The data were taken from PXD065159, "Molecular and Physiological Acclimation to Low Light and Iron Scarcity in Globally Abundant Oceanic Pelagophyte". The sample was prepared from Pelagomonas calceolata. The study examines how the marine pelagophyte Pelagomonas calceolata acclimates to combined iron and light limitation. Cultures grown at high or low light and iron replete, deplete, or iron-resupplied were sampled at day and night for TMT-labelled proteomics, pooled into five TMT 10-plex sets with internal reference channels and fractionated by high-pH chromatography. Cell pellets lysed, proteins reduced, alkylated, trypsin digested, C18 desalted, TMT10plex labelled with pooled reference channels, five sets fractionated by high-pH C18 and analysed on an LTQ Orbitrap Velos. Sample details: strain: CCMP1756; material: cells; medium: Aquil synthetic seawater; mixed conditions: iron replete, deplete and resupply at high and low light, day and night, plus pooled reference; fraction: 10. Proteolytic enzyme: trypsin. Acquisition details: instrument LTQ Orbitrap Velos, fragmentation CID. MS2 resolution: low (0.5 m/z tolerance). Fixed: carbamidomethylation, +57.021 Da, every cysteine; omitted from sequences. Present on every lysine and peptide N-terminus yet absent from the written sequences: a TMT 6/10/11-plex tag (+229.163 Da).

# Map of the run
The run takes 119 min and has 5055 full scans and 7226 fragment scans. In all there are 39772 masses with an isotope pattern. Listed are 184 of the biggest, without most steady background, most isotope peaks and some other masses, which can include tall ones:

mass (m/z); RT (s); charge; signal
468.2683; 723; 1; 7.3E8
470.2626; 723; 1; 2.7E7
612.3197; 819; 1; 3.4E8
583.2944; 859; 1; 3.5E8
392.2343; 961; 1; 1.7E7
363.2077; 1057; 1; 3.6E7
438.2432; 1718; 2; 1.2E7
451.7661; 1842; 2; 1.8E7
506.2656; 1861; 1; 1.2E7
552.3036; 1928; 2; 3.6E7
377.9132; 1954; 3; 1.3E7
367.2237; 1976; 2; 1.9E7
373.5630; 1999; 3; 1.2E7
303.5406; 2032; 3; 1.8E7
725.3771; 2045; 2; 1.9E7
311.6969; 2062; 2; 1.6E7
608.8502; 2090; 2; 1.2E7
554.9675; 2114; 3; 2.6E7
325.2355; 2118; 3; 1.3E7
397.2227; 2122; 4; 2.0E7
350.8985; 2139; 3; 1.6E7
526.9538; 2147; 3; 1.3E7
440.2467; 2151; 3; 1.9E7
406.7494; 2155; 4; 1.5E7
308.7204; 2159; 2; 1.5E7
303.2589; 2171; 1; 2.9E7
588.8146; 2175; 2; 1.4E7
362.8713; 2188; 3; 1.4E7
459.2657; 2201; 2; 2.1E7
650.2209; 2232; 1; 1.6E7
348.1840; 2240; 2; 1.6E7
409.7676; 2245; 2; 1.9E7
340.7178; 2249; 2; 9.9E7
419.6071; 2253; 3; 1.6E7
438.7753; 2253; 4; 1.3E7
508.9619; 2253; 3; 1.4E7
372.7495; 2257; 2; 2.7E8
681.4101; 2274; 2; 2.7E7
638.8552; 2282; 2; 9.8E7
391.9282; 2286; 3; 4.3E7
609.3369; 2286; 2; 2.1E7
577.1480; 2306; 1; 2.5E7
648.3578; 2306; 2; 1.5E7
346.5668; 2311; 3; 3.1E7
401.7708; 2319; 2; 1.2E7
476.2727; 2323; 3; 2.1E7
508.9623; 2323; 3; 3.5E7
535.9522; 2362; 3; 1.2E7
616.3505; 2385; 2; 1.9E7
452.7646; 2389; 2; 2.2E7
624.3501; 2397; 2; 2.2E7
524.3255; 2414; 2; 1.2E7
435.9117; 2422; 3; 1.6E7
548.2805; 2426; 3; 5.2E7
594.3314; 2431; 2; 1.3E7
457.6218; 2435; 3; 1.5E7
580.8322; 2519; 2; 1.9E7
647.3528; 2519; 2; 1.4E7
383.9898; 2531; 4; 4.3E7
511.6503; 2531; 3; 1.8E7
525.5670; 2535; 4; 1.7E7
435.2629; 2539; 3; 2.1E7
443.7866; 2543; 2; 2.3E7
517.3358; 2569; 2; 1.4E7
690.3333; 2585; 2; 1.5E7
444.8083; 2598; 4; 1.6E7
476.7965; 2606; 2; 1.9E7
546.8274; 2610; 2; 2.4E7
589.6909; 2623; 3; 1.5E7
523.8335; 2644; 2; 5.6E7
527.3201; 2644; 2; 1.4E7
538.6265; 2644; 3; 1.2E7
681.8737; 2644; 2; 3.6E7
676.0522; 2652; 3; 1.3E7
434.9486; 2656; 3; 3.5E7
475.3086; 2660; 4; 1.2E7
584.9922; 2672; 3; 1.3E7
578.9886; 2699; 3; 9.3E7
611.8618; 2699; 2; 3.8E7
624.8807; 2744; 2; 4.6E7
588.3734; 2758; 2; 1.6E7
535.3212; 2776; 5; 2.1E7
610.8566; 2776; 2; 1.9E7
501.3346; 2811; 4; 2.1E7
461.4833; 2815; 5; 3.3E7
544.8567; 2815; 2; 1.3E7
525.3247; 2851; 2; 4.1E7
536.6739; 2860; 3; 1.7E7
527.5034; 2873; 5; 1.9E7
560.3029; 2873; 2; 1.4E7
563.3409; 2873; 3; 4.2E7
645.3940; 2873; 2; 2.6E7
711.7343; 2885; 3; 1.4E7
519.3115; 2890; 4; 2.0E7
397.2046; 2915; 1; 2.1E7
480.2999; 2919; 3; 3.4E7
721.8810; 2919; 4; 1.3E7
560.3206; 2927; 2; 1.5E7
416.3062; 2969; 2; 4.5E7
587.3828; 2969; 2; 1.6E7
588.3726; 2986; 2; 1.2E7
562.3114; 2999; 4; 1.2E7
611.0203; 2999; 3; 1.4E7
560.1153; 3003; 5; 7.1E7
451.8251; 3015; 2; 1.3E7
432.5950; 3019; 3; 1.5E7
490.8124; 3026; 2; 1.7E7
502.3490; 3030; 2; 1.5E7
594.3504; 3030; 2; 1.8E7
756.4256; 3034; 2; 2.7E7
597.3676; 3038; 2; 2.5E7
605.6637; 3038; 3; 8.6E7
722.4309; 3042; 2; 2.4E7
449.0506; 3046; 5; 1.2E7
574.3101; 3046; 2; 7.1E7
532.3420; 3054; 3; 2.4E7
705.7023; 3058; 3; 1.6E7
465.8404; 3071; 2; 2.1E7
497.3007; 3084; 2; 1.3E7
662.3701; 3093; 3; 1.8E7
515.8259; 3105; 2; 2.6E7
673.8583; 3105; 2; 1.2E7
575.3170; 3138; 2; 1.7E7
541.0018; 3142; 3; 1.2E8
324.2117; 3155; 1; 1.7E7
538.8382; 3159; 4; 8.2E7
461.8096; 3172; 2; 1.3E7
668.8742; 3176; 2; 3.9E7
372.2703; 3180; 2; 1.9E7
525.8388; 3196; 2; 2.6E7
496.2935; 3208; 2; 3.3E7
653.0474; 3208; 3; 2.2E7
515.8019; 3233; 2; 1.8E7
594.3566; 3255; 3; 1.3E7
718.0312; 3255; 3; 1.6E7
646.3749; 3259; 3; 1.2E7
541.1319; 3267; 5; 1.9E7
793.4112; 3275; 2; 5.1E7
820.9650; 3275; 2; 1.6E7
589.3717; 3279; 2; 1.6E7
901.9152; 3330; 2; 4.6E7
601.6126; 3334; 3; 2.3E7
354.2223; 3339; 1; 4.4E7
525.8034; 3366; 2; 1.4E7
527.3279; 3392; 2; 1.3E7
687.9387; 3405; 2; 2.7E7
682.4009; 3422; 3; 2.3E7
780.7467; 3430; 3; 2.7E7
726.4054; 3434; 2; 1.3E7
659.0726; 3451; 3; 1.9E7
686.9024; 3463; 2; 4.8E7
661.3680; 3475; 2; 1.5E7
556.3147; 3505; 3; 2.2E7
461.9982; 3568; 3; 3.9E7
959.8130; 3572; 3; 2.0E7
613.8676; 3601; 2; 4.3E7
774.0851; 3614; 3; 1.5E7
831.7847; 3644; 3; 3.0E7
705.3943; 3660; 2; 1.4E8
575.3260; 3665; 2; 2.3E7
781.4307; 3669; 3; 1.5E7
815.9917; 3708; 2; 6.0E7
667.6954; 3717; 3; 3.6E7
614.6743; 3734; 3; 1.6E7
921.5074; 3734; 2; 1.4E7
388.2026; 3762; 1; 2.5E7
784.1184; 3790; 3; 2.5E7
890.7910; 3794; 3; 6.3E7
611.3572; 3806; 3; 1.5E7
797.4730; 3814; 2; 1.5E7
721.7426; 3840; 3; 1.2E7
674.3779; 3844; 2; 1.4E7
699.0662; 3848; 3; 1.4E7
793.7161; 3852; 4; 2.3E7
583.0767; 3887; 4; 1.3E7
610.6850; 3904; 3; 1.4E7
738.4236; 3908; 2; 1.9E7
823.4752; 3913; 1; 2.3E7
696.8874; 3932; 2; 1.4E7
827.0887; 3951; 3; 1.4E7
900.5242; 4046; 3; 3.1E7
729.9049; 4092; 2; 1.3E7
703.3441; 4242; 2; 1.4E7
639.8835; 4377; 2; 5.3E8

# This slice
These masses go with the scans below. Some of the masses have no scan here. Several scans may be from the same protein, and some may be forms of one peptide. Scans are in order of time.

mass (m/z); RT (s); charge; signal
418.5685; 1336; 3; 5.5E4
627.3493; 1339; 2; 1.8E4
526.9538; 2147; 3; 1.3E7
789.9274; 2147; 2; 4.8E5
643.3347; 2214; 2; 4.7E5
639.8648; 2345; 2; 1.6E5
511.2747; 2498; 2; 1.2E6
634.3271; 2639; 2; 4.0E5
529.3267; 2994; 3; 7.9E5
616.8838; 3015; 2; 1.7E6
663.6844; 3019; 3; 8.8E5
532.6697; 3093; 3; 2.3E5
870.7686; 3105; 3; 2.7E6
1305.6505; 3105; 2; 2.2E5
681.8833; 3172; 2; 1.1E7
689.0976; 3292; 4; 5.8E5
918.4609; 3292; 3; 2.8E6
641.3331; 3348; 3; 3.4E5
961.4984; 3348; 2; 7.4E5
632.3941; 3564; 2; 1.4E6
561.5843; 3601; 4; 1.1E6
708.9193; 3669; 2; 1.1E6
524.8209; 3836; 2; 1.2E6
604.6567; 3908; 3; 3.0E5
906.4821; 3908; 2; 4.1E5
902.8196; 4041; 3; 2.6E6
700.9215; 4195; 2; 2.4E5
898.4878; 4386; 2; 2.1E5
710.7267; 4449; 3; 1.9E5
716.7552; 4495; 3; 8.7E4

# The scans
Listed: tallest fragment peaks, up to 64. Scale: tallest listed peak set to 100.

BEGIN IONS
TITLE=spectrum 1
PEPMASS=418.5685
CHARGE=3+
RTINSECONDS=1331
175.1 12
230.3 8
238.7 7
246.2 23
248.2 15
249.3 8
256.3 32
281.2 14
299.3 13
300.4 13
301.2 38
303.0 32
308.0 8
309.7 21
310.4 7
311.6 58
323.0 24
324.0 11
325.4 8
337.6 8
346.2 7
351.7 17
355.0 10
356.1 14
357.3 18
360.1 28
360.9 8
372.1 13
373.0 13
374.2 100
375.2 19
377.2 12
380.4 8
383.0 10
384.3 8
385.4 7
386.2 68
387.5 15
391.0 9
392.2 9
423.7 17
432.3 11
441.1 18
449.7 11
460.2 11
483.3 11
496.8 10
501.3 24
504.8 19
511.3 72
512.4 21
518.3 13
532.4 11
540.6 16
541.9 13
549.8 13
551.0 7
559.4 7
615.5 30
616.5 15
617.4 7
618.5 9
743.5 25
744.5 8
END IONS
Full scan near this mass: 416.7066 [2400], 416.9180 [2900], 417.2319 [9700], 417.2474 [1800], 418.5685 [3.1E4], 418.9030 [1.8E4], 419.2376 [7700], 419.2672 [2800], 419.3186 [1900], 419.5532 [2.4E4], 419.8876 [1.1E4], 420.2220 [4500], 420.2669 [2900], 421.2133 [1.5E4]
Fragment annotation:
175.1  y1
246.2  y2
374.2  y3
511.3  y4
256.3  y4++
377.2  y6++
301.2  b1
501.3  b3
615.5  b4
743.5  b5
504.8  b7++
540.6  b8++
483.3  b3-H2O
299.3  b4-H2O++
386.2  a2
375.2  y3 M+1
512.4  y4 M+1
616.5  b4 M+1
744.5  b5 M+1
Top candidate: ALSNQHQAR
How sure: 99%

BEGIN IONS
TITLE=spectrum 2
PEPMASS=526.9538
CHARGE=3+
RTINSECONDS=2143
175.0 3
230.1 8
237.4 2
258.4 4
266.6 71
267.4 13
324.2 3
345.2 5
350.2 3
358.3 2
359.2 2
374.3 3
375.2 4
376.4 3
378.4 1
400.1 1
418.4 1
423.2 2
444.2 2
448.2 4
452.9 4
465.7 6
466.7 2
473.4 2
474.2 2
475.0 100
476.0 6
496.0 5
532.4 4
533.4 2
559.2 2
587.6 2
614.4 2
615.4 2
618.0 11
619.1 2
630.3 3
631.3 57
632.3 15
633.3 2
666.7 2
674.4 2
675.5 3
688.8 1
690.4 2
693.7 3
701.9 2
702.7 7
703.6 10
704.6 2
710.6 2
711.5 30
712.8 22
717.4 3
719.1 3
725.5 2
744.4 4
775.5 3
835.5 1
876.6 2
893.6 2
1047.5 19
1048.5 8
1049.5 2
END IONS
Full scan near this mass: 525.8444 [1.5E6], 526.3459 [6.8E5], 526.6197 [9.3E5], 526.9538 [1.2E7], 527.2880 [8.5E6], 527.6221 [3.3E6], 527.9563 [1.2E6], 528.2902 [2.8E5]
Fragment annotation:
175.0  y1
266.6  y2++
324.2  y3++
835.5  y5
475.0  y6++
618.0  y9++
345.2  b1
631.3  b4
744.4  b5
423.2  b6++
1047.5  b8
717.4  y4-NH3
374.3  a2
632.3  b4 M+1
1048.5  b8 M+1
Top candidate: DGNDITSDKR
How sure: 99%

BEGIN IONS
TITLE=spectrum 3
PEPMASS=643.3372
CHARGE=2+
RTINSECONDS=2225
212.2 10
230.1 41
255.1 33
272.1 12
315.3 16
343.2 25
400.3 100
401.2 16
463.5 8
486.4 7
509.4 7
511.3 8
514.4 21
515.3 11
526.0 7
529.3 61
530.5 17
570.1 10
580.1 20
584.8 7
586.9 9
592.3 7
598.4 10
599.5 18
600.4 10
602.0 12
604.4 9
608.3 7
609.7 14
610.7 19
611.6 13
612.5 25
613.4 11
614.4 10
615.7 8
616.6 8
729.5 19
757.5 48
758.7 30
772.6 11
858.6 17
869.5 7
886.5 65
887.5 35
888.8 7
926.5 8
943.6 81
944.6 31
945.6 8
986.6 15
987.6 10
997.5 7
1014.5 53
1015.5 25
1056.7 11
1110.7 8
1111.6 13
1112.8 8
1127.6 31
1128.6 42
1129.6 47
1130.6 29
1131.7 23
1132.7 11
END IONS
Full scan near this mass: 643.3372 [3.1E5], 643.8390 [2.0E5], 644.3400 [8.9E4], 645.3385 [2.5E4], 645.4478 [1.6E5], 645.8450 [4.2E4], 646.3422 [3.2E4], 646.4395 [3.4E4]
Fragment annotation:
272.1  y2
400.3  y4
529.3  y5
514.4  b3
757.5  b5
1014.5  b8
1111.6  b9
511.3  y5-H2O
926.5  b7-NH3
997.5  b8-NH3
315.3  a1
486.4  a3
729.5  a5
343.2  y3 or b1
886.5  y8 or b6
943.6  y9 or b7
401.2  y4 M+1
530.5  y5 M+1
1015.5  b8 M+1
1112.8  b9 M+1
Top candidate: LGNNEEGAPR
How sure: 99%

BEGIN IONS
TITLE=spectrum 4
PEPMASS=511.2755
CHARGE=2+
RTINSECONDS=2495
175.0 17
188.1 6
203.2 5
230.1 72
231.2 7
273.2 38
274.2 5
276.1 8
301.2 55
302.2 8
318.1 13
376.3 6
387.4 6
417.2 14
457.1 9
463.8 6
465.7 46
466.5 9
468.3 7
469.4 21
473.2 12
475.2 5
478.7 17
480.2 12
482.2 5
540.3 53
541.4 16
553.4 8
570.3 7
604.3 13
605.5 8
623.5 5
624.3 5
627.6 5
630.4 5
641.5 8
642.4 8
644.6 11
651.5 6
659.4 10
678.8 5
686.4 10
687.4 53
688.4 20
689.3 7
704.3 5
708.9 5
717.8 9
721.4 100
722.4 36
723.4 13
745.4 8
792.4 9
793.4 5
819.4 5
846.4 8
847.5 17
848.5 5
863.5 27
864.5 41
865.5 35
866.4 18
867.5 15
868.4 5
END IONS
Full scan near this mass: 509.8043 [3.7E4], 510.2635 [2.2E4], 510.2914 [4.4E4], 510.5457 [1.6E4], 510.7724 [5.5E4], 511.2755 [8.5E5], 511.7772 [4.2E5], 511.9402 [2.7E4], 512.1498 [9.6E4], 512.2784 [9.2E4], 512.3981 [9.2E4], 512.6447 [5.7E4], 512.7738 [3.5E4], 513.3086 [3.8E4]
Fragment annotation:
175.0  y1
482.2  y3
553.4  y4
624.3  y5
721.4  y6
301.2  b1
469.4  b3
540.3  b4
687.4  b5
847.5  b6
318.1  y2-NH3
704.3  y6-NH3
273.2  a1
659.4  a5
541.4  b4 M+1
688.4  b5 M+1
722.4  y6 M+1
848.5  b6 M+1
Top candidate: APAAFCR
How sure: 99%

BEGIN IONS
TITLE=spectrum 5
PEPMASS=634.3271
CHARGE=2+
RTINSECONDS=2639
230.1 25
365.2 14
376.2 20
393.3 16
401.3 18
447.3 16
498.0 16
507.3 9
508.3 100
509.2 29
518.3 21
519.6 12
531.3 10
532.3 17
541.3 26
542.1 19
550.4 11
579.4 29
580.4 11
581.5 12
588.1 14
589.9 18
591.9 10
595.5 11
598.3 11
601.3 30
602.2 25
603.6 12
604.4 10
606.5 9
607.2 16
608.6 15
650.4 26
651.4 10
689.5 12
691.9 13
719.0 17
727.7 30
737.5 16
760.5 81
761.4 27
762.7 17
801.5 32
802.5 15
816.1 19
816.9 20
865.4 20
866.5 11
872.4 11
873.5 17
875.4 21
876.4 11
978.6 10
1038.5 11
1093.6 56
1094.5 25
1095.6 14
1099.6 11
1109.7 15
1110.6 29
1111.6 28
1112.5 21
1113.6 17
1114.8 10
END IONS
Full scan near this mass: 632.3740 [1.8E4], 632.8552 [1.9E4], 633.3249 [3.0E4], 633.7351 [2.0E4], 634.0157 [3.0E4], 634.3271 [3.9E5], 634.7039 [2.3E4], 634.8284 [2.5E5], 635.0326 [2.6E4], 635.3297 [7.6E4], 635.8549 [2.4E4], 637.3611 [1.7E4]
Fragment annotation:
531.3  y4
689.5  y6
760.5  y7
875.4  y8
393.3  b1
508.3  b2
579.4  b3
650.4  b4
737.5  b5
865.4  b6
978.6  b7
1093.6  b8
601.3  y5-NH3
365.2  a1
509.2  b2 M+1
580.4  b3 M+1
651.4  b4 M+1
761.4  y7 M+1
866.5  b6 M+1
876.4  y8 M+1
1094.5  b8 M+1
Top candidate: YDAASQLDR
How sure: 99%

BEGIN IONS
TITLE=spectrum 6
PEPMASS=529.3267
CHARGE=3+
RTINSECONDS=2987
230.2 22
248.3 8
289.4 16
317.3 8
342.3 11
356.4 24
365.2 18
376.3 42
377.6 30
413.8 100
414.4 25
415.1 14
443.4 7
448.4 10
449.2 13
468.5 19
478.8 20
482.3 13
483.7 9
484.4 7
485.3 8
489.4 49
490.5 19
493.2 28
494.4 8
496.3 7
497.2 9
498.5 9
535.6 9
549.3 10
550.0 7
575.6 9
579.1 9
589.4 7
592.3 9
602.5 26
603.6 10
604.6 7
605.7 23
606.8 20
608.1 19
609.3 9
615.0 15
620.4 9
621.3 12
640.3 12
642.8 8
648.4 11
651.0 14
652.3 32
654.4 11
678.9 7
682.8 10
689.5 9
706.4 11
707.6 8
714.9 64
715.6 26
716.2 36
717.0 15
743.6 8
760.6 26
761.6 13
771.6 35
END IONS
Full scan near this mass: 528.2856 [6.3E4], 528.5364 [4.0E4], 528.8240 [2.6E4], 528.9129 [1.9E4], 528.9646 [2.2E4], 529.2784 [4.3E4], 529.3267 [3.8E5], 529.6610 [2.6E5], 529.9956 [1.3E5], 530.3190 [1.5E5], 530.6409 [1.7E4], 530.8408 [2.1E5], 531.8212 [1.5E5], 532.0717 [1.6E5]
Fragment annotation:
376.3  y1
489.4  y2
602.5  y3
689.5  y4
760.6  y5
485.3  b2
356.4  b4++
413.8  b5++
449.2  b6++
549.3  b8++
490.5  y2 M+1
603.6  y3 M+1
761.6  y5 M+1
Top candidate: VRPEDASLLK
How sure: 99%

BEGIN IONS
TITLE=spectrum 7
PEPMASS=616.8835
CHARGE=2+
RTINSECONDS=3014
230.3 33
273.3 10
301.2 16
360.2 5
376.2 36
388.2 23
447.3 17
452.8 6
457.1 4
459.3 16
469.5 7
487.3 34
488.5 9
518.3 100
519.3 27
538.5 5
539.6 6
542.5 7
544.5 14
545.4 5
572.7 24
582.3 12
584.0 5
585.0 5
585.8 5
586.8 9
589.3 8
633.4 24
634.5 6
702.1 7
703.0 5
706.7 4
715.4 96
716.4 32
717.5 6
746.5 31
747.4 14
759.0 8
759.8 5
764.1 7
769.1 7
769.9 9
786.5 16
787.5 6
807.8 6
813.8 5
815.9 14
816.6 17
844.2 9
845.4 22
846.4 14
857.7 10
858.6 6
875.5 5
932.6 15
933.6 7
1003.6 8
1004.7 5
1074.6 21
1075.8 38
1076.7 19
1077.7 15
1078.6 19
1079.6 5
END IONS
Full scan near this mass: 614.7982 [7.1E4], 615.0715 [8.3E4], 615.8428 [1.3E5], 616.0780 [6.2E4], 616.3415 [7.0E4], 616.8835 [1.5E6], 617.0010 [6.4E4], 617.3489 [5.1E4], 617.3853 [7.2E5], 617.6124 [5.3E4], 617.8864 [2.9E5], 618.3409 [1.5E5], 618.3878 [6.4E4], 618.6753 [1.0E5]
Fragment annotation:
376.2  y1
447.3  y2
518.3  y3
633.4  y4
746.5  y5
845.4  y6
932.6  y7
301.2  b1
388.2  b2
487.3  b3
715.4  b5
786.5  b6
582.3  b4-H2O
273.3  a1
360.2  a2
459.3  a3
488.5  b3 M+1
519.3  y3 M+1
634.5  y4 M+1
716.4  b5 M+1
747.4  y5 M+1
787.5  b6 M+1
846.4  y6 M+1
933.6  y7 M+1
Top candidate: ASVLDAAK
How sure: 99%

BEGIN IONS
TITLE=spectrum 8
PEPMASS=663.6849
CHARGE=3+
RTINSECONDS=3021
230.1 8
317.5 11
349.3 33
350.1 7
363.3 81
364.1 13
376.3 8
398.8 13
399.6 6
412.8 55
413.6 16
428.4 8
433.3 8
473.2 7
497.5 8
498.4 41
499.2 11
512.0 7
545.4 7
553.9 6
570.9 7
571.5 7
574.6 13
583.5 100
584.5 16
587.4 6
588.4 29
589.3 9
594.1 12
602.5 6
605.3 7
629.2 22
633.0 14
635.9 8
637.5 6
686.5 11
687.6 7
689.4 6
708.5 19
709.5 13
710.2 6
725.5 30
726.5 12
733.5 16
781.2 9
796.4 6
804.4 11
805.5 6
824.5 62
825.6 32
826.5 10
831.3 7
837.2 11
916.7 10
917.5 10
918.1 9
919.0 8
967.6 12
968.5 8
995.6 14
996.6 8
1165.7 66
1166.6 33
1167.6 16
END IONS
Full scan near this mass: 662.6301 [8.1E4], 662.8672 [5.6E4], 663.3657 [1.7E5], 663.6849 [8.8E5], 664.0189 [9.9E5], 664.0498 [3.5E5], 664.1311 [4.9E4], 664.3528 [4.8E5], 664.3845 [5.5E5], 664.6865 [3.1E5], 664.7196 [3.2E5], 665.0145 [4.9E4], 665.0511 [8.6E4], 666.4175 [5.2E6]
Fragment annotation:
545.4  y5
733.5  y7
804.4  y8
967.6  y9
1165.7  y11
583.5  y11++
633.0  y12++
428.4  b2
588.4  b3
725.5  b4
363.3  b4++
824.5  b5
412.8  b5++
512.0  b7++
629.2  b9++
837.2  b13++
589.3  b3 M+1
726.5  b4 M+1
805.5  y8 M+1
825.6  b5 M+1
968.5  y9 M+1
1166.6  y11 M+1
Top candidate: VVCHVPTYASTIDAAR
How sure: 99%

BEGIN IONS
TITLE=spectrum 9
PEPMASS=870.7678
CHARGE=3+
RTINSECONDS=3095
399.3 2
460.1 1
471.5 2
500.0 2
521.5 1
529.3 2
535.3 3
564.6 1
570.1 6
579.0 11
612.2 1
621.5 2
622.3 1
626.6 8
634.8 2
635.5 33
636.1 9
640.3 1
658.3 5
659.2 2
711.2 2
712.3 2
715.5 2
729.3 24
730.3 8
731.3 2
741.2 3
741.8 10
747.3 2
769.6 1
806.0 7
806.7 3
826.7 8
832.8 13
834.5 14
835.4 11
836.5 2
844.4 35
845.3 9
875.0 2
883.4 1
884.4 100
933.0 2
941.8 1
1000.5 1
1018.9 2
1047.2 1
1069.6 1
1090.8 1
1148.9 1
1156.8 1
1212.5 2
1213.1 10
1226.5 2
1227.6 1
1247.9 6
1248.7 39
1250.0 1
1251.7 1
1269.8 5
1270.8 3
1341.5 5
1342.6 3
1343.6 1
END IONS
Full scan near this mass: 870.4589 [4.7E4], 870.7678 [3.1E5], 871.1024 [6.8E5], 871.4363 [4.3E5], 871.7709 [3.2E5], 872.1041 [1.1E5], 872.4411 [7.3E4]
Fragment annotation:
844.4  y9
1341.5  y14
715.5  b3
471.5  b5++
535.3  b7++
579.0  b8++
1269.8  b9
635.5  b9++
741.8  b11++
806.0  b12++
834.5  b13++
884.4  b14++
729.3  y8-H2O
875.0  b14-H2O++
730.3  y8-H2O M+1
845.3  y9 M+1
1270.8  b9 M+1
1342.6  y14 M+1
Top candidate: KGAPEGASLPDEGVPGDGSDEAP
How sure: 99%

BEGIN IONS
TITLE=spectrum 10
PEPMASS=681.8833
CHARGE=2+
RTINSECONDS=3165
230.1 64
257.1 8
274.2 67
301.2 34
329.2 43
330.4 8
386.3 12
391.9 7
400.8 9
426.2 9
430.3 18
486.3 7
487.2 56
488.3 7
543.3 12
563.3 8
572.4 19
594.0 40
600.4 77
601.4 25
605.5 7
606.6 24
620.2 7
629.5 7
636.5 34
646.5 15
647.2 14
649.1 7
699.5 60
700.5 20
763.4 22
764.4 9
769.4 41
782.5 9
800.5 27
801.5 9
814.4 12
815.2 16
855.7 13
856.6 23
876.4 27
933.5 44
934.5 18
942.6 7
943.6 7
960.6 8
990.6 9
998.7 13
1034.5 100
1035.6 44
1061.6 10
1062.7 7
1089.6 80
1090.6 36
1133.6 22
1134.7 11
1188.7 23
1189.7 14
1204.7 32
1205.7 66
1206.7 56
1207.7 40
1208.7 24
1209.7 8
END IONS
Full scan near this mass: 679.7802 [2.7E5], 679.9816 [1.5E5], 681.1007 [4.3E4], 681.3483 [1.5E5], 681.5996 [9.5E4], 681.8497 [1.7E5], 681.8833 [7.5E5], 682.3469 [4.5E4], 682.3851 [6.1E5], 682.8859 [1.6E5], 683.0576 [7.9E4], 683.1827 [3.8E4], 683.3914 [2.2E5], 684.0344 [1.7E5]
Fragment annotation:
274.2  y2
563.3  y4
763.4  y6
876.4  y7
933.5  y8
1034.5  y9
329.2  b1
430.3  b2
487.2  b3
600.4  b4
699.5  b5
800.5  b6
960.6  b7
1089.6  b8
1188.7  b9
257.1  y2-NH3
386.3  y3-NH3
647.2  y5-NH3
782.5  b6-H2O
942.6  b7-H2O
301.2  a1
572.4  a4
1061.6  a8
488.3  b3 M+1
601.4  b4 M+1
700.5  b5 M+1
764.4  y6 M+1
801.5  b6 M+1
934.5  y8 M+1
1035.6  y9 M+1
1090.6  b8 M+1
1189.7  b9 M+1
Top candidate: VTGLVTCEVR
How sure: 99%

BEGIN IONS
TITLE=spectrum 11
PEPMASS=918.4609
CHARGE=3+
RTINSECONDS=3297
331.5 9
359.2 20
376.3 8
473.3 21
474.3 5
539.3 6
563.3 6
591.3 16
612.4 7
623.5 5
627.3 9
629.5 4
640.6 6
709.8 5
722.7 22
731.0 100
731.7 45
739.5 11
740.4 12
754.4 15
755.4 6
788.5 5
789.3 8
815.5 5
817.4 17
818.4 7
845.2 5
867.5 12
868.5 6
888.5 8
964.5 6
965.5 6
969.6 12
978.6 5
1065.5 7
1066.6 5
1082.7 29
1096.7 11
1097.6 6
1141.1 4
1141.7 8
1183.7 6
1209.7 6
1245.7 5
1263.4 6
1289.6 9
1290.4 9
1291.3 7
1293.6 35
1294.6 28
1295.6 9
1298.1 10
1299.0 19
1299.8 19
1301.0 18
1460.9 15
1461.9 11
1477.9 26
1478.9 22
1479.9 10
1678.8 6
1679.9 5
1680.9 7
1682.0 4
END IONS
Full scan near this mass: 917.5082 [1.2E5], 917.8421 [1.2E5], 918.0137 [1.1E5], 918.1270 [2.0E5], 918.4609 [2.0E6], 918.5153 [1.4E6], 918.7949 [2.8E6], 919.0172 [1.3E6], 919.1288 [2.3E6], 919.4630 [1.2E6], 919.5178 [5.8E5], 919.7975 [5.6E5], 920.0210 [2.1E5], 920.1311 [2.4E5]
Fragment annotation:
376.3  y1
473.3  y2
629.5  y3
815.5  y4
1245.7  y8
623.5  y8++
1460.9  y11
731.0  y11++
788.5  y12++
845.2  y13++
591.3  b3
817.4  b5
964.5  b6
1065.5  b7
1293.6  b9
1141.1  b18++
612.4  y3-NH3
563.3  a3
474.3  y2 M+1
818.4  b5 M+1
1066.6  b7 M+1
1294.6  b9 M+1
1461.9  y11 M+1
Top candidate: CNSPEFTLDGGTSNTQWRPK
How sure: 99%

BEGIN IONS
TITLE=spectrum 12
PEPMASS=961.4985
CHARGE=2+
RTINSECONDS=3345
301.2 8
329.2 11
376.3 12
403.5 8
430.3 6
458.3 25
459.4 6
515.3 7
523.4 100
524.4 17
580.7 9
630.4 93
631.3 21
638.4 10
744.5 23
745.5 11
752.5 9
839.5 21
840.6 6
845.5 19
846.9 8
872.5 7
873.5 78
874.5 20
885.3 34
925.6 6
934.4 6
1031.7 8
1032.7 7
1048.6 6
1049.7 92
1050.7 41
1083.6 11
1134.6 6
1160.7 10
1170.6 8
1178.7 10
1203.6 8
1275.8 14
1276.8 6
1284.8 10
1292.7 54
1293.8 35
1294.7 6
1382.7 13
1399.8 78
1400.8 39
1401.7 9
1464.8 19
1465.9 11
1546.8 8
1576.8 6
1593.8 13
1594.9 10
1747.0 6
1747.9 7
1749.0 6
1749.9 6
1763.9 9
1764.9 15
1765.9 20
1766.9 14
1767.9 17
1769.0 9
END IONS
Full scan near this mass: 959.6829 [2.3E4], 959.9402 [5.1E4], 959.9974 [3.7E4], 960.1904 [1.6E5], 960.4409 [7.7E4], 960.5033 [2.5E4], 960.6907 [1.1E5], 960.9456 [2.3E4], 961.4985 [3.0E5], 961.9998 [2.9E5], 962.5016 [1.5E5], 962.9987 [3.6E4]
Fragment annotation:
376.3  y1
523.4  y2
638.4  y3
752.5  y4
839.5  y5
1049.7  y7
1178.7  y8
1292.7  y9
1464.8  y11
1593.8  y12
329.2  b1
458.3  b2
515.3  b3
630.4  b4
744.5  b5
873.5  b6
1083.6  b8
1170.6  b9
1284.8  b10
1399.8  b11
1546.8  b12
1031.7  y7-H2O
1160.7  y8-H2O
1576.8  y12-NH3
1382.7  b11-NH3
301.2  a1
430.3  a2
459.4  b2 M+1
524.4  y2 M+1
631.3  b4 M+1
745.5  b5 M+1
840.6  y5 M+1
874.5  b6 M+1
1050.7  y7 M+1
1293.8  y9 M+1
1400.8  b11 M+1
1465.9  y11 M+1
1594.9  y12 M+1
Top candidate: VEGDNEPLSNDFK
How sure: 99%

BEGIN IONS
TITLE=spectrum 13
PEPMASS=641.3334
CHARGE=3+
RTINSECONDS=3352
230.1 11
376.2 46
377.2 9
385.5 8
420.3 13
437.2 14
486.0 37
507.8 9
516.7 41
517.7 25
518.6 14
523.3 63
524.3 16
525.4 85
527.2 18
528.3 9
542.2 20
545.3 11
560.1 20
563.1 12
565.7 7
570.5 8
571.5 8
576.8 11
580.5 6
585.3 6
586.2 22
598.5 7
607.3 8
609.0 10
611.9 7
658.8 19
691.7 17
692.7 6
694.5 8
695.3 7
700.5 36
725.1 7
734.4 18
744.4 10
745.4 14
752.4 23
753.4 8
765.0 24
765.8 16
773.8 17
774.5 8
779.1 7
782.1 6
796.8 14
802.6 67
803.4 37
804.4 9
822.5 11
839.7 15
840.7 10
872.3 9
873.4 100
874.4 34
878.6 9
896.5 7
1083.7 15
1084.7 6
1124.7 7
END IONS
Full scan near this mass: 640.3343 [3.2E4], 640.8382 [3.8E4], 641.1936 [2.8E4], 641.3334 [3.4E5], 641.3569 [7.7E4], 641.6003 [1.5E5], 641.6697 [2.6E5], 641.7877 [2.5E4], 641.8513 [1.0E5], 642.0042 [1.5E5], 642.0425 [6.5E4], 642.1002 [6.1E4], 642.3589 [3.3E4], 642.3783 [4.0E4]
Same neutral mass as scan 12, at another charge and at about the same time. Recurring here: that scan's b5, b6, b8, y1, y2 and y4.
Fragment annotation:
376.2  y1
523.3  y2
752.4  y4
420.3  y5++
525.4  y7++
744.4  b5
873.4  b6
437.2  b6++
486.0  b7++
1083.7  b8
542.2  b8++
700.5  b11++
773.8  b12++
734.4  y4-H2O
576.8  b9-H2O++
765.0  b12-H2O++
377.2  y1 M+1
524.3  y2 M+1
753.4  y4 M+1
874.4  b6 M+1
1084.7  b8 M+1
Top candidate: VEGDNEPLSNDFK
How sure: 99%

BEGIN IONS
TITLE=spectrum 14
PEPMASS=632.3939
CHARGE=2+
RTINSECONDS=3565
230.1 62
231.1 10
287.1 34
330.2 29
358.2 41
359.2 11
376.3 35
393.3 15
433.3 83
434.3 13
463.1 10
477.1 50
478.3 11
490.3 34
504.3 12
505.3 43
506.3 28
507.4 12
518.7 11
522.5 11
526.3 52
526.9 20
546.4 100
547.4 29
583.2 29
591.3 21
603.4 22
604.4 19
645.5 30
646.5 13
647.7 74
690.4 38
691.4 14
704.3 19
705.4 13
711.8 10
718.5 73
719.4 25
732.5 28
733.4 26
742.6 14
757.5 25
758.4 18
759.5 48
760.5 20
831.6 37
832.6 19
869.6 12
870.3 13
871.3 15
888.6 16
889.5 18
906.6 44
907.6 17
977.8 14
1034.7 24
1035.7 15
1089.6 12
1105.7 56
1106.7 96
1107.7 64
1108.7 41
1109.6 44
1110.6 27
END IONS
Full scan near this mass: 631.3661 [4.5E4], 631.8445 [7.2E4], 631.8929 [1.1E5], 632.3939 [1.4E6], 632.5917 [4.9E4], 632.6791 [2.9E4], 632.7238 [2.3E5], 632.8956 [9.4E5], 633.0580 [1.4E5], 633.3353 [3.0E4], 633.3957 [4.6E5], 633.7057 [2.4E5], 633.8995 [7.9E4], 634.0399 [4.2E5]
Fragment annotation:
376.3  y1
433.3  y2
546.4  y3
645.5  y4
759.5  y5
906.6  y6
287.1  b1
358.2  b2
505.3  b3
718.5  b5
831.6  b6
888.6  b7
889.5  y6-NH3
330.2  a2
591.3  a4
434.3  y2 M+1
547.4  y3 M+1
646.5  y4 M+1
719.4  b5 M+1
760.5  y5 M+1
832.6  b6 M+1
907.6  y6 M+1
Top candidate: GAFNVLGK
How sure: 99%

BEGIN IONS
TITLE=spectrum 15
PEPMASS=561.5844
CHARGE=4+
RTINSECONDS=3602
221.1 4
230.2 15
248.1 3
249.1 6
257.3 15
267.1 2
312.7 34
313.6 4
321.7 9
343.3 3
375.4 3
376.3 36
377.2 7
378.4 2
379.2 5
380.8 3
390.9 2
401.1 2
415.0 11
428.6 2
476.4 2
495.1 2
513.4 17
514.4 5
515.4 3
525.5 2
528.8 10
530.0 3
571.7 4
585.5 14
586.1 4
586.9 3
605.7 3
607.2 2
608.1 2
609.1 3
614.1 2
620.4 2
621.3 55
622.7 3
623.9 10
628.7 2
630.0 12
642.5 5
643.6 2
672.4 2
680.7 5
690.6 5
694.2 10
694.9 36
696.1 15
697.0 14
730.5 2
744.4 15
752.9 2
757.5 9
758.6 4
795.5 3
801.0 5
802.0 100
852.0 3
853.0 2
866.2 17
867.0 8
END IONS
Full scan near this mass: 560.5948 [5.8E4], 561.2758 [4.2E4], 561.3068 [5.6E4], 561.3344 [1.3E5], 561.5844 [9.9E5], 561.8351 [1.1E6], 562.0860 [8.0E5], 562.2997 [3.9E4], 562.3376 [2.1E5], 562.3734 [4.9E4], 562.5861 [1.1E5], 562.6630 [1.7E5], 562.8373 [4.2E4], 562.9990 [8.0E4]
Fragment annotation:
376.3  y1
513.4  y2
257.3  y2++
642.5  y3
321.7  y3++
757.5  y4
343.3  b1
415.0  b3++
621.3  b7++
694.9  b8++
744.4  b9++
866.2  b11++
528.8  b5++ or y7-H2O++
585.5  b6++ or y8-H2O++
377.2  y1 M+1
514.4  y2 M+1
643.6  y3 M+1
758.6  y4 M+1
Top candidate: LQKPMLAFVDEHK
How sure: 99%

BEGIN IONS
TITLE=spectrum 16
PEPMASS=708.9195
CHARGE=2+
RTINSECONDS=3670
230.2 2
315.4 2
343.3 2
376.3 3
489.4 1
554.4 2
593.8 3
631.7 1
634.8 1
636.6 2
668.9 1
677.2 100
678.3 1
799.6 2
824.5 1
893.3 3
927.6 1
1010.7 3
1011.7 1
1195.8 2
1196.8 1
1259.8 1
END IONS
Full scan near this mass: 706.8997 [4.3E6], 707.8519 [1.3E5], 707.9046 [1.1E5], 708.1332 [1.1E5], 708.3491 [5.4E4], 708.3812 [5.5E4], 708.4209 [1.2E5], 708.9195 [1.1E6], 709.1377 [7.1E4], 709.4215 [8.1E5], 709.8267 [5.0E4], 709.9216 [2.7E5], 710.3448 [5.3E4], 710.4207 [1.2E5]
Fragment annotation:
376.3  y1
489.4  y2
636.6  y3
343.3  b1
315.4  a1
Top candidate: IM[+15.9949]QYFIK
How sure: 90%

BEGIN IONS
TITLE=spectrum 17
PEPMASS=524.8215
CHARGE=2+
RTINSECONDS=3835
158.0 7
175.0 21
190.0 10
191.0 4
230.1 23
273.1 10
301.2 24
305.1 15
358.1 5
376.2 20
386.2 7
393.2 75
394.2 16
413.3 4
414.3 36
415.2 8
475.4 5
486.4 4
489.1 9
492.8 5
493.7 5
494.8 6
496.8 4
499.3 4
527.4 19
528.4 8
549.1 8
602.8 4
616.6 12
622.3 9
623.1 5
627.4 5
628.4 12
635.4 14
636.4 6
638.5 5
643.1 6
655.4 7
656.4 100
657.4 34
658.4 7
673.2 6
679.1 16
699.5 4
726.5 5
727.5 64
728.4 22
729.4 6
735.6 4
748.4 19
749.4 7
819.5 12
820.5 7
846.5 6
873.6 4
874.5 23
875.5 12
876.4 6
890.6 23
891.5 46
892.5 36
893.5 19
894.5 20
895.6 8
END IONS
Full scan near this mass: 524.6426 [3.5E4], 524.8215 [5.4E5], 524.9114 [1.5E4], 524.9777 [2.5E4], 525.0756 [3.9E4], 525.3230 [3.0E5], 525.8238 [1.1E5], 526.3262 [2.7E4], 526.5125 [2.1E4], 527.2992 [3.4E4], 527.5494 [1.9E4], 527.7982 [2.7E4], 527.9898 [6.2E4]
Fragment annotation:
175.0  y1
393.2  y3
635.4  y5
748.4  y6
301.2  b1
414.3  b2
527.4  b3
656.4  b4
727.5  b5
874.5  b6
158.0  y1-NH3
305.1  y2-NH3
376.2  y3-NH3
638.5  b4-H2O
273.1  a1
386.2  a2
499.3  a3
628.4  a4
699.5  a5
846.5  a6
394.2  y3 M+1
415.2  b2 M+1
528.4  b3 M+1
636.4  y5 M+1
657.4  b4 M+1
728.4  b5 M+1
749.4  y6 M+1
875.5  b6 M+1
Top candidate: ALLEAFR
How sure: 99%

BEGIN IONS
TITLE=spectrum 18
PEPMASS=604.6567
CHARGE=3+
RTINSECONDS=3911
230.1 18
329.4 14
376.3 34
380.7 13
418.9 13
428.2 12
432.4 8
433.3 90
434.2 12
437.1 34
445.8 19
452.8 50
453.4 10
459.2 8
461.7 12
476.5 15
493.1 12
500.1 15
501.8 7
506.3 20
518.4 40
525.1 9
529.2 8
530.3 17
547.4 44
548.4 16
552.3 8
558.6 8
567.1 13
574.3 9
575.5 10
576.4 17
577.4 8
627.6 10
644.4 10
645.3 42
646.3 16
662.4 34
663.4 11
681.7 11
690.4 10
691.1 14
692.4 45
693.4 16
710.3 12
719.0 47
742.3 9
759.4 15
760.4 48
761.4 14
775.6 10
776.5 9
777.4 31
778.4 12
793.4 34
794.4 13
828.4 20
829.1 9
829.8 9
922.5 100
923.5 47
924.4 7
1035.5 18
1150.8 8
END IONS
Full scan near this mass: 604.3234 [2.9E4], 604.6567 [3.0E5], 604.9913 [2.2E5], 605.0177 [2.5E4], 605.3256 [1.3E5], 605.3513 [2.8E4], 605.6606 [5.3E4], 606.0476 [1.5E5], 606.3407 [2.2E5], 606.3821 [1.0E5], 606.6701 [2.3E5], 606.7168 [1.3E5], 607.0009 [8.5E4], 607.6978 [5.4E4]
Fragment annotation:
376.3  y1
433.3  y2
547.4  y3
662.4  y4
777.4  y5
445.8  y6++
506.3  b2
692.4  b3
793.4  b4
922.5  b5
461.7  b5++
1035.5  b6
518.4  b6++
1150.8  b7
690.4  b9++
719.0  b10++
529.2  y3-H2O
530.3  y3-NH3
644.4  y4-H2O
759.4  y5-H2O
452.8  b5-H2O++
434.2  y2 M+1
548.4  y3 M+1
663.4  y4 M+1
693.4  b3 M+1
778.4  y5 M+1
794.4  b4 M+1
923.5  b5 M+1
Top candidate: LYWTELDDNGK
How sure: 99%

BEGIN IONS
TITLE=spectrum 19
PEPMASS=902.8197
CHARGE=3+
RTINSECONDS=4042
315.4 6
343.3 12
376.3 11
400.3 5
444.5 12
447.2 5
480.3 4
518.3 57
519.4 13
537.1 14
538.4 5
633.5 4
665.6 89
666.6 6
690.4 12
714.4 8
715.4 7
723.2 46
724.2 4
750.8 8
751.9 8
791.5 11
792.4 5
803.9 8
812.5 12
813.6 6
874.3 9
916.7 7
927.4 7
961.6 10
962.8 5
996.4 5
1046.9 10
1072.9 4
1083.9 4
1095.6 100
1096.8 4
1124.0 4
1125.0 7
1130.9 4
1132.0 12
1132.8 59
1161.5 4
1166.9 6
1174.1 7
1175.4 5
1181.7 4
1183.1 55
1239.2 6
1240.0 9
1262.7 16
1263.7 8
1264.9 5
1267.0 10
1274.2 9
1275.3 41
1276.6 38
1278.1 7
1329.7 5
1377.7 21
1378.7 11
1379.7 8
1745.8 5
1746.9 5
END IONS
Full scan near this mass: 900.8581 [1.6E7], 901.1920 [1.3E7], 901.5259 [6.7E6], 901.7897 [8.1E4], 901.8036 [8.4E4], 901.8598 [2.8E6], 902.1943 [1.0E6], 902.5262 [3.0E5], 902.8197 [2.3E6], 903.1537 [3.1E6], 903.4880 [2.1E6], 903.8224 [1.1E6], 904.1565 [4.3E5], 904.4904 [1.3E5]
Fragment annotation:
376.3  y1
447.2  y2
518.3  y3
633.5  y4
690.4  y5
916.7  y7
537.1  y8++
1329.7  y11
665.6  y11++
723.2  y12++
1745.8  y14
1083.9  y18++
1132.0  y19++
1183.1  y20++
343.3  b1
444.5  b2
791.5  b5
961.6  b7
1262.7  b9
1377.7  b10
519.4  y3 M+1
792.4  b5 M+1
962.8  b7 M+1
1263.7  b9 M+1
1378.7  b10 M+1
1746.9  y14 M+1
Top candidate: ITPSYVAWDDAGERLIGDAAK
How sure: 99%

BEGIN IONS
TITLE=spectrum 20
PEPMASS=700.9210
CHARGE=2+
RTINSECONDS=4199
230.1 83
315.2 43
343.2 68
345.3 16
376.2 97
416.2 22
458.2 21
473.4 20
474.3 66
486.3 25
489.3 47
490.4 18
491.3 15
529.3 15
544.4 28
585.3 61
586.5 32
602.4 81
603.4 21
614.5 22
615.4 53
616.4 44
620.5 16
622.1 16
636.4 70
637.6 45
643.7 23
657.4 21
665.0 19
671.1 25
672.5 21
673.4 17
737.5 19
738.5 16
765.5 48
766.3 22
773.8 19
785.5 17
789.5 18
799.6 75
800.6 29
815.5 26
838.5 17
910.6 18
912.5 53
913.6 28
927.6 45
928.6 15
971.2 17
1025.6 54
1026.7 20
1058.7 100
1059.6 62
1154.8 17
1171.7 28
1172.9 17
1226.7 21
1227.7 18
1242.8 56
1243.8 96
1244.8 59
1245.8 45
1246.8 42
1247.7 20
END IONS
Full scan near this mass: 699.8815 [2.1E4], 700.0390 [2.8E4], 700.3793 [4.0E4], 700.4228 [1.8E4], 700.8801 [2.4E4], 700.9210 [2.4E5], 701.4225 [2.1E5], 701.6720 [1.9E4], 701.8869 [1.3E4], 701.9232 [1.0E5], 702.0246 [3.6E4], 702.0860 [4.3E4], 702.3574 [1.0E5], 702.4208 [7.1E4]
Against scan 16, the neutral mass is about 16.00 Da lighter. Recurring here: that scan's b1, y1, y2 and y3.
Fragment annotation:
376.2  y1
489.3  y2
636.4  y3
799.6  y4
927.6  y5
1058.7  y6
343.2  b1
474.3  b2
602.4  b3
765.5  b4
912.5  b5
1025.6  b6
910.6  y5-NH3
585.3  b3-NH3
315.2  a1
737.5  a4
490.4  y2 M+1
603.4  b3 M+1
766.3  b4 M+1
800.6  y4 M+1
913.6  b5 M+1
928.6  y5 M+1
1026.7  b6 M+1
1059.6  y6 M+1
Top candidate: IMQYFIK
How sure: 99%

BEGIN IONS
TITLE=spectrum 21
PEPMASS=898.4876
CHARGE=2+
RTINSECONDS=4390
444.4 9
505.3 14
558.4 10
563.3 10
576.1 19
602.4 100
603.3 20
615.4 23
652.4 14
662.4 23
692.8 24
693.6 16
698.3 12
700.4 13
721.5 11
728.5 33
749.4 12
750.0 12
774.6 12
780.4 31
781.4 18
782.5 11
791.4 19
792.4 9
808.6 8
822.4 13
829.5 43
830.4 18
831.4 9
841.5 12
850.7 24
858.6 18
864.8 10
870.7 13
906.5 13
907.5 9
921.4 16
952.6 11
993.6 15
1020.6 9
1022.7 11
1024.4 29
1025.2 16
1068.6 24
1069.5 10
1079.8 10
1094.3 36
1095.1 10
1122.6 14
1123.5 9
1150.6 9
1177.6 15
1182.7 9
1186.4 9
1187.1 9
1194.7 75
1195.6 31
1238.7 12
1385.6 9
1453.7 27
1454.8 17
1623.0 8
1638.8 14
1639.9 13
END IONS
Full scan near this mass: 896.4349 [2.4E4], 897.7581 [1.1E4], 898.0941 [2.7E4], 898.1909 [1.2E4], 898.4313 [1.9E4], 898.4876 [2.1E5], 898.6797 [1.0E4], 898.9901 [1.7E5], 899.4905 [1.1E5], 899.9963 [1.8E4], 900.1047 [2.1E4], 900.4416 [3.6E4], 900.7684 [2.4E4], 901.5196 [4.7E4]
Fragment annotation:
602.4  y5
921.4  y8
1068.6  y9
1238.7  y11
1453.7  y13
444.4  b2
558.4  b3
615.4  b4
728.5  b5
1022.7  b7
1194.7  b9
858.6  b6-NH3
1177.6  b9-NH3
700.4  a5
603.3  y5 M+1
1069.5  y9 M+1
1195.6  b9 M+1
1454.8  y13 M+1
Top candidate: ITNGIFFGDWAAVR
How sure: 99%

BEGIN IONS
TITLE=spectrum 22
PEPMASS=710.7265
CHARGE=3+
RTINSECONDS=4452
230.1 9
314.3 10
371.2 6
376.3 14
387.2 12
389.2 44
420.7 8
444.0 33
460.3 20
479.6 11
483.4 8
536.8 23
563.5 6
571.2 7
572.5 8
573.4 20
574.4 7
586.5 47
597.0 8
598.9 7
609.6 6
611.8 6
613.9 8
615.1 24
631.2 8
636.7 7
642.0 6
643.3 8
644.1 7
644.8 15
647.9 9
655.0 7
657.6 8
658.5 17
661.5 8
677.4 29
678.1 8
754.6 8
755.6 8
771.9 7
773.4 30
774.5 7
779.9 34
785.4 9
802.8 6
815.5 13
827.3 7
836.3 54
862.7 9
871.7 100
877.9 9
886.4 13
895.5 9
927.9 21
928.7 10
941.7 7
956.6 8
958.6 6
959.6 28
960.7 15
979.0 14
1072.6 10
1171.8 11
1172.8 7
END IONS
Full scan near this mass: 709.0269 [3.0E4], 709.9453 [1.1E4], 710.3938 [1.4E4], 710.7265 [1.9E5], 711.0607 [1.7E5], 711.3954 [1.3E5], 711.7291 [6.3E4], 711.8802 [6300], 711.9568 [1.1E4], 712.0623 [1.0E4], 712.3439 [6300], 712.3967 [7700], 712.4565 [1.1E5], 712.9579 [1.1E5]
Fragment annotation:
389.2  y3
460.3  y4
573.4  y5
815.5  y7
959.6  y9
877.9  y17++
773.4  b5
886.4  b6
444.0  b6++
1072.6  b8
586.5  b9++
615.1  b10++
658.5  b11++
779.9  b13++
836.3  b14++
871.7  b15++
927.9  b16++
979.0  b17++
371.2  y3-H2O
613.9  y12-H2O++
862.7  b15-H2O++
574.4  y5 M+1
774.5  b5 M+1
960.7  y9 M+1
Top candidate: M[+15.9949]LPDALADVGSLEIAITR
How sure: 99%

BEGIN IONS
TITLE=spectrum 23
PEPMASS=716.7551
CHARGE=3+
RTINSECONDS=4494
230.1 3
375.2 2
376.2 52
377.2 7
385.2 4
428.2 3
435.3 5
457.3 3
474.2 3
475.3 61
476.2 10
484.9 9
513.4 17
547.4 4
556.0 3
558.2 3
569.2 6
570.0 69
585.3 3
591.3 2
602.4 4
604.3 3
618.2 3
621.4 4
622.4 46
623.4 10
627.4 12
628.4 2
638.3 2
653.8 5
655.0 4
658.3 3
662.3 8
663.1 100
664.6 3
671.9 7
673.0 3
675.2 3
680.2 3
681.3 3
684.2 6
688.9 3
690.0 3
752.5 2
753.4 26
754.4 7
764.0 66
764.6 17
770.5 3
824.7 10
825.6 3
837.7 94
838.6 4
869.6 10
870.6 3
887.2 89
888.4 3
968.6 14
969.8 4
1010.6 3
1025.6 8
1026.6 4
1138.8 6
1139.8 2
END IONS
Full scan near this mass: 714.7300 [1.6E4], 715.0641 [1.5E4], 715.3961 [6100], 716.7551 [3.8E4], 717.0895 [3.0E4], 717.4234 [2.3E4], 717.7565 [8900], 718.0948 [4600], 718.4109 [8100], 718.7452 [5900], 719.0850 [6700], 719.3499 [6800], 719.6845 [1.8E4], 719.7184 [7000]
Fragment annotation:
376.2  y1
475.3  y2
622.4  y3
753.4  y4
824.7  y5
1010.6  y7
770.5  b5
869.6  b6
968.6  b7
484.9  b7++
1025.6  b8
513.4  b8++
1138.8  b9
570.0  b9++
627.4  b10++
663.1  b11++
764.0  b13++
837.7  b14++
887.2  b15++
457.3  y2-H2O
752.5  b5-H2O
476.2  y2 M+1
623.4  y3 M+1
754.4  y4 M+1
825.6  y5 M+1
870.6  b6 M+1
969.8  b7 M+1
1026.6  b8 M+1
1139.8  b9 M+1
Top candidate: AILENVVGIDAAMFVK
How sure: 99%

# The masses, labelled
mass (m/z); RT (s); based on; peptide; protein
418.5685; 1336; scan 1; ALSNQHQAR; Endoplasmic reticulum chaperone BIP (A0A8J2S8D5)
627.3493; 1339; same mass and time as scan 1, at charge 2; ALSNQHQAR; Endoplasmic reticulum chaperone BIP (A0A8J2S8D5)
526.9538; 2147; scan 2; DGNDITSDKR; Endoplasmic reticulum chaperone BIP (A0A8J2S8D5)
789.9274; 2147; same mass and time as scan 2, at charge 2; DGNDITSDKR; Endoplasmic reticulum chaperone BIP (A0A8J2S8D5)
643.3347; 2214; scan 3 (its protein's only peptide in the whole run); LGNNEEGAPR; Coronin (A0A8J2SIV8) (rests on one peptide)
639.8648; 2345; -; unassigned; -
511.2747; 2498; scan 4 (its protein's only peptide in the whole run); APAAFCR; NAD-dependent epimerase/dehydratase domain-containing protein (A0A8J2X357) (rests on one peptide)
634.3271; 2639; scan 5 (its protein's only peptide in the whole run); YDAASQLDR; Uncharacterized protein (A0A7S3ZT03) (rests on one peptide)
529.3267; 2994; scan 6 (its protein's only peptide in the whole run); VRPEDASLLK; cysteine--tRNA ligase (A0A7S4E920) (rests on one peptide)
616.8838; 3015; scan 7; ASVLDAAK; Aminotransferase class I/classII large domain-containing protein (A0A7S3ZS11)
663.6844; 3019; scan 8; VVCHVPTYASTIDAAR; Aminotransferase class I/classII large domain-containing protein (A0A7S3ZS11)
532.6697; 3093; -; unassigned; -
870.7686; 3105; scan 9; KGAPEGASLPDEGVPGDGSDEAP; Plastid lipid-associated protein/fibrillin conserved domain-containing protein (A0A7S4A707)
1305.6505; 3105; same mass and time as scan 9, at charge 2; KGAPEGASLPDEGVPGDGSDEAP; Plastid lipid-associated protein/fibrillin conserved domain-containing protein (A0A7S4A707)
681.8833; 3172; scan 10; VTGLVTCEVR; LNR domain-containing protein (A0A8J2SX39)
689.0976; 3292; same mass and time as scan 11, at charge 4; CNSPEFTLDGGTSNTQWRPK; LNR domain-containing protein (A0A8J2SX39)
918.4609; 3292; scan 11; CNSPEFTLDGGTSNTQWRPK; LNR domain-containing protein (A0A8J2SX39)
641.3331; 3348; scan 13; VEGDNEPLSNDFK; Aminotransferase class I/classII large domain-containing protein (A0A7S3ZS11)
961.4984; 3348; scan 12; VEGDNEPLSNDFK; Aminotransferase class I/classII large domain-containing protein (A0A7S3ZS11)
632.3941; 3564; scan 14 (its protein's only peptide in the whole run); GAFNVLGK; Uncharacterized protein (A0A7S4E3K9) (rests on one peptide)
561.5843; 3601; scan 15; LQKPMLAFVDEHK; Aminotransferase class I/classII large domain-containing protein (A0A7S3ZS11)
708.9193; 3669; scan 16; IM[+15.9949]QYFIK; Endoplasmic reticulum chaperone BIP (A0A8J2S8D5)
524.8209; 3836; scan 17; ALLEAFR; Aminotransferase class I/classII large domain-containing protein (A0A7S3ZS11)
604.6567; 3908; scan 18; LYWTELDDNGK; Aminotransferase class I/classII large domain-containing protein (A0A7S3ZS11)
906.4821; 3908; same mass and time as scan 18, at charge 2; LYWTELDDNGK; Aminotransferase class I/classII large domain-containing protein (A0A7S3ZS11)
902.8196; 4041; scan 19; ITPSYVAWDDAGERLIGDAAK; Endoplasmic reticulum chaperone BIP (A0A8J2S8D5)
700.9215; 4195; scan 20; IMQYFIK; Endoplasmic reticulum chaperone BIP (A0A8J2S8D5)
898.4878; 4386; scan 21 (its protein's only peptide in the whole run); ITNGIFFGDWAAVR; Plastid lipid-associated protein/fibrillin conserved domain-containing protein (A0A8J2SER6) (rests on one peptide)
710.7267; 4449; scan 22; M[+15.9949]LPDALADVGSLEIAITR; Plastid lipid-associated protein/fibrillin conserved domain-containing protein (A0A7S4A707)
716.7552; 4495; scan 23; AILENVVGIDAAMFVK; Aminotransferase class I/classII large domain-containing protein (A0A7S3ZS11)

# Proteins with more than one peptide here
- Scans 1, 2, 16, 19 and 20: 4 peptides of Endoplasmic reticulum chaperone BIP (PECAL_1P02760, A0A8J2S8D5). These scans cover residues 55-75, 256-262, 268-277 and 292-300 of its 474 residues.
- Scans 7, 8, 12, 13, 15, 17, 18 and 23: 7 peptides of Aminotransferase class I/classII large domain-containing protein (PCAL00307_LOCUS7466, A0A7S3ZS11). These scans cover residues 184-199, 373-391, 432-438, 440-452, 622-637 and 807-819 of its 930 residues.
- Scans 9 and 22: 2 peptides of Plastid lipid-associated protein/fibrillin conserved domain-containing protein (PCAL00307_LOCUS20939, A0A7S4A707). These scans cover residues 141-158 and 244-266 of its 266 residues.
- Scans 10 and 11: 2 peptides of LNR domain-containing protein (PECAL_5P07830, A0A8J2SX39). These scans cover residues 366-375 and 379-398 of its 1125 residues.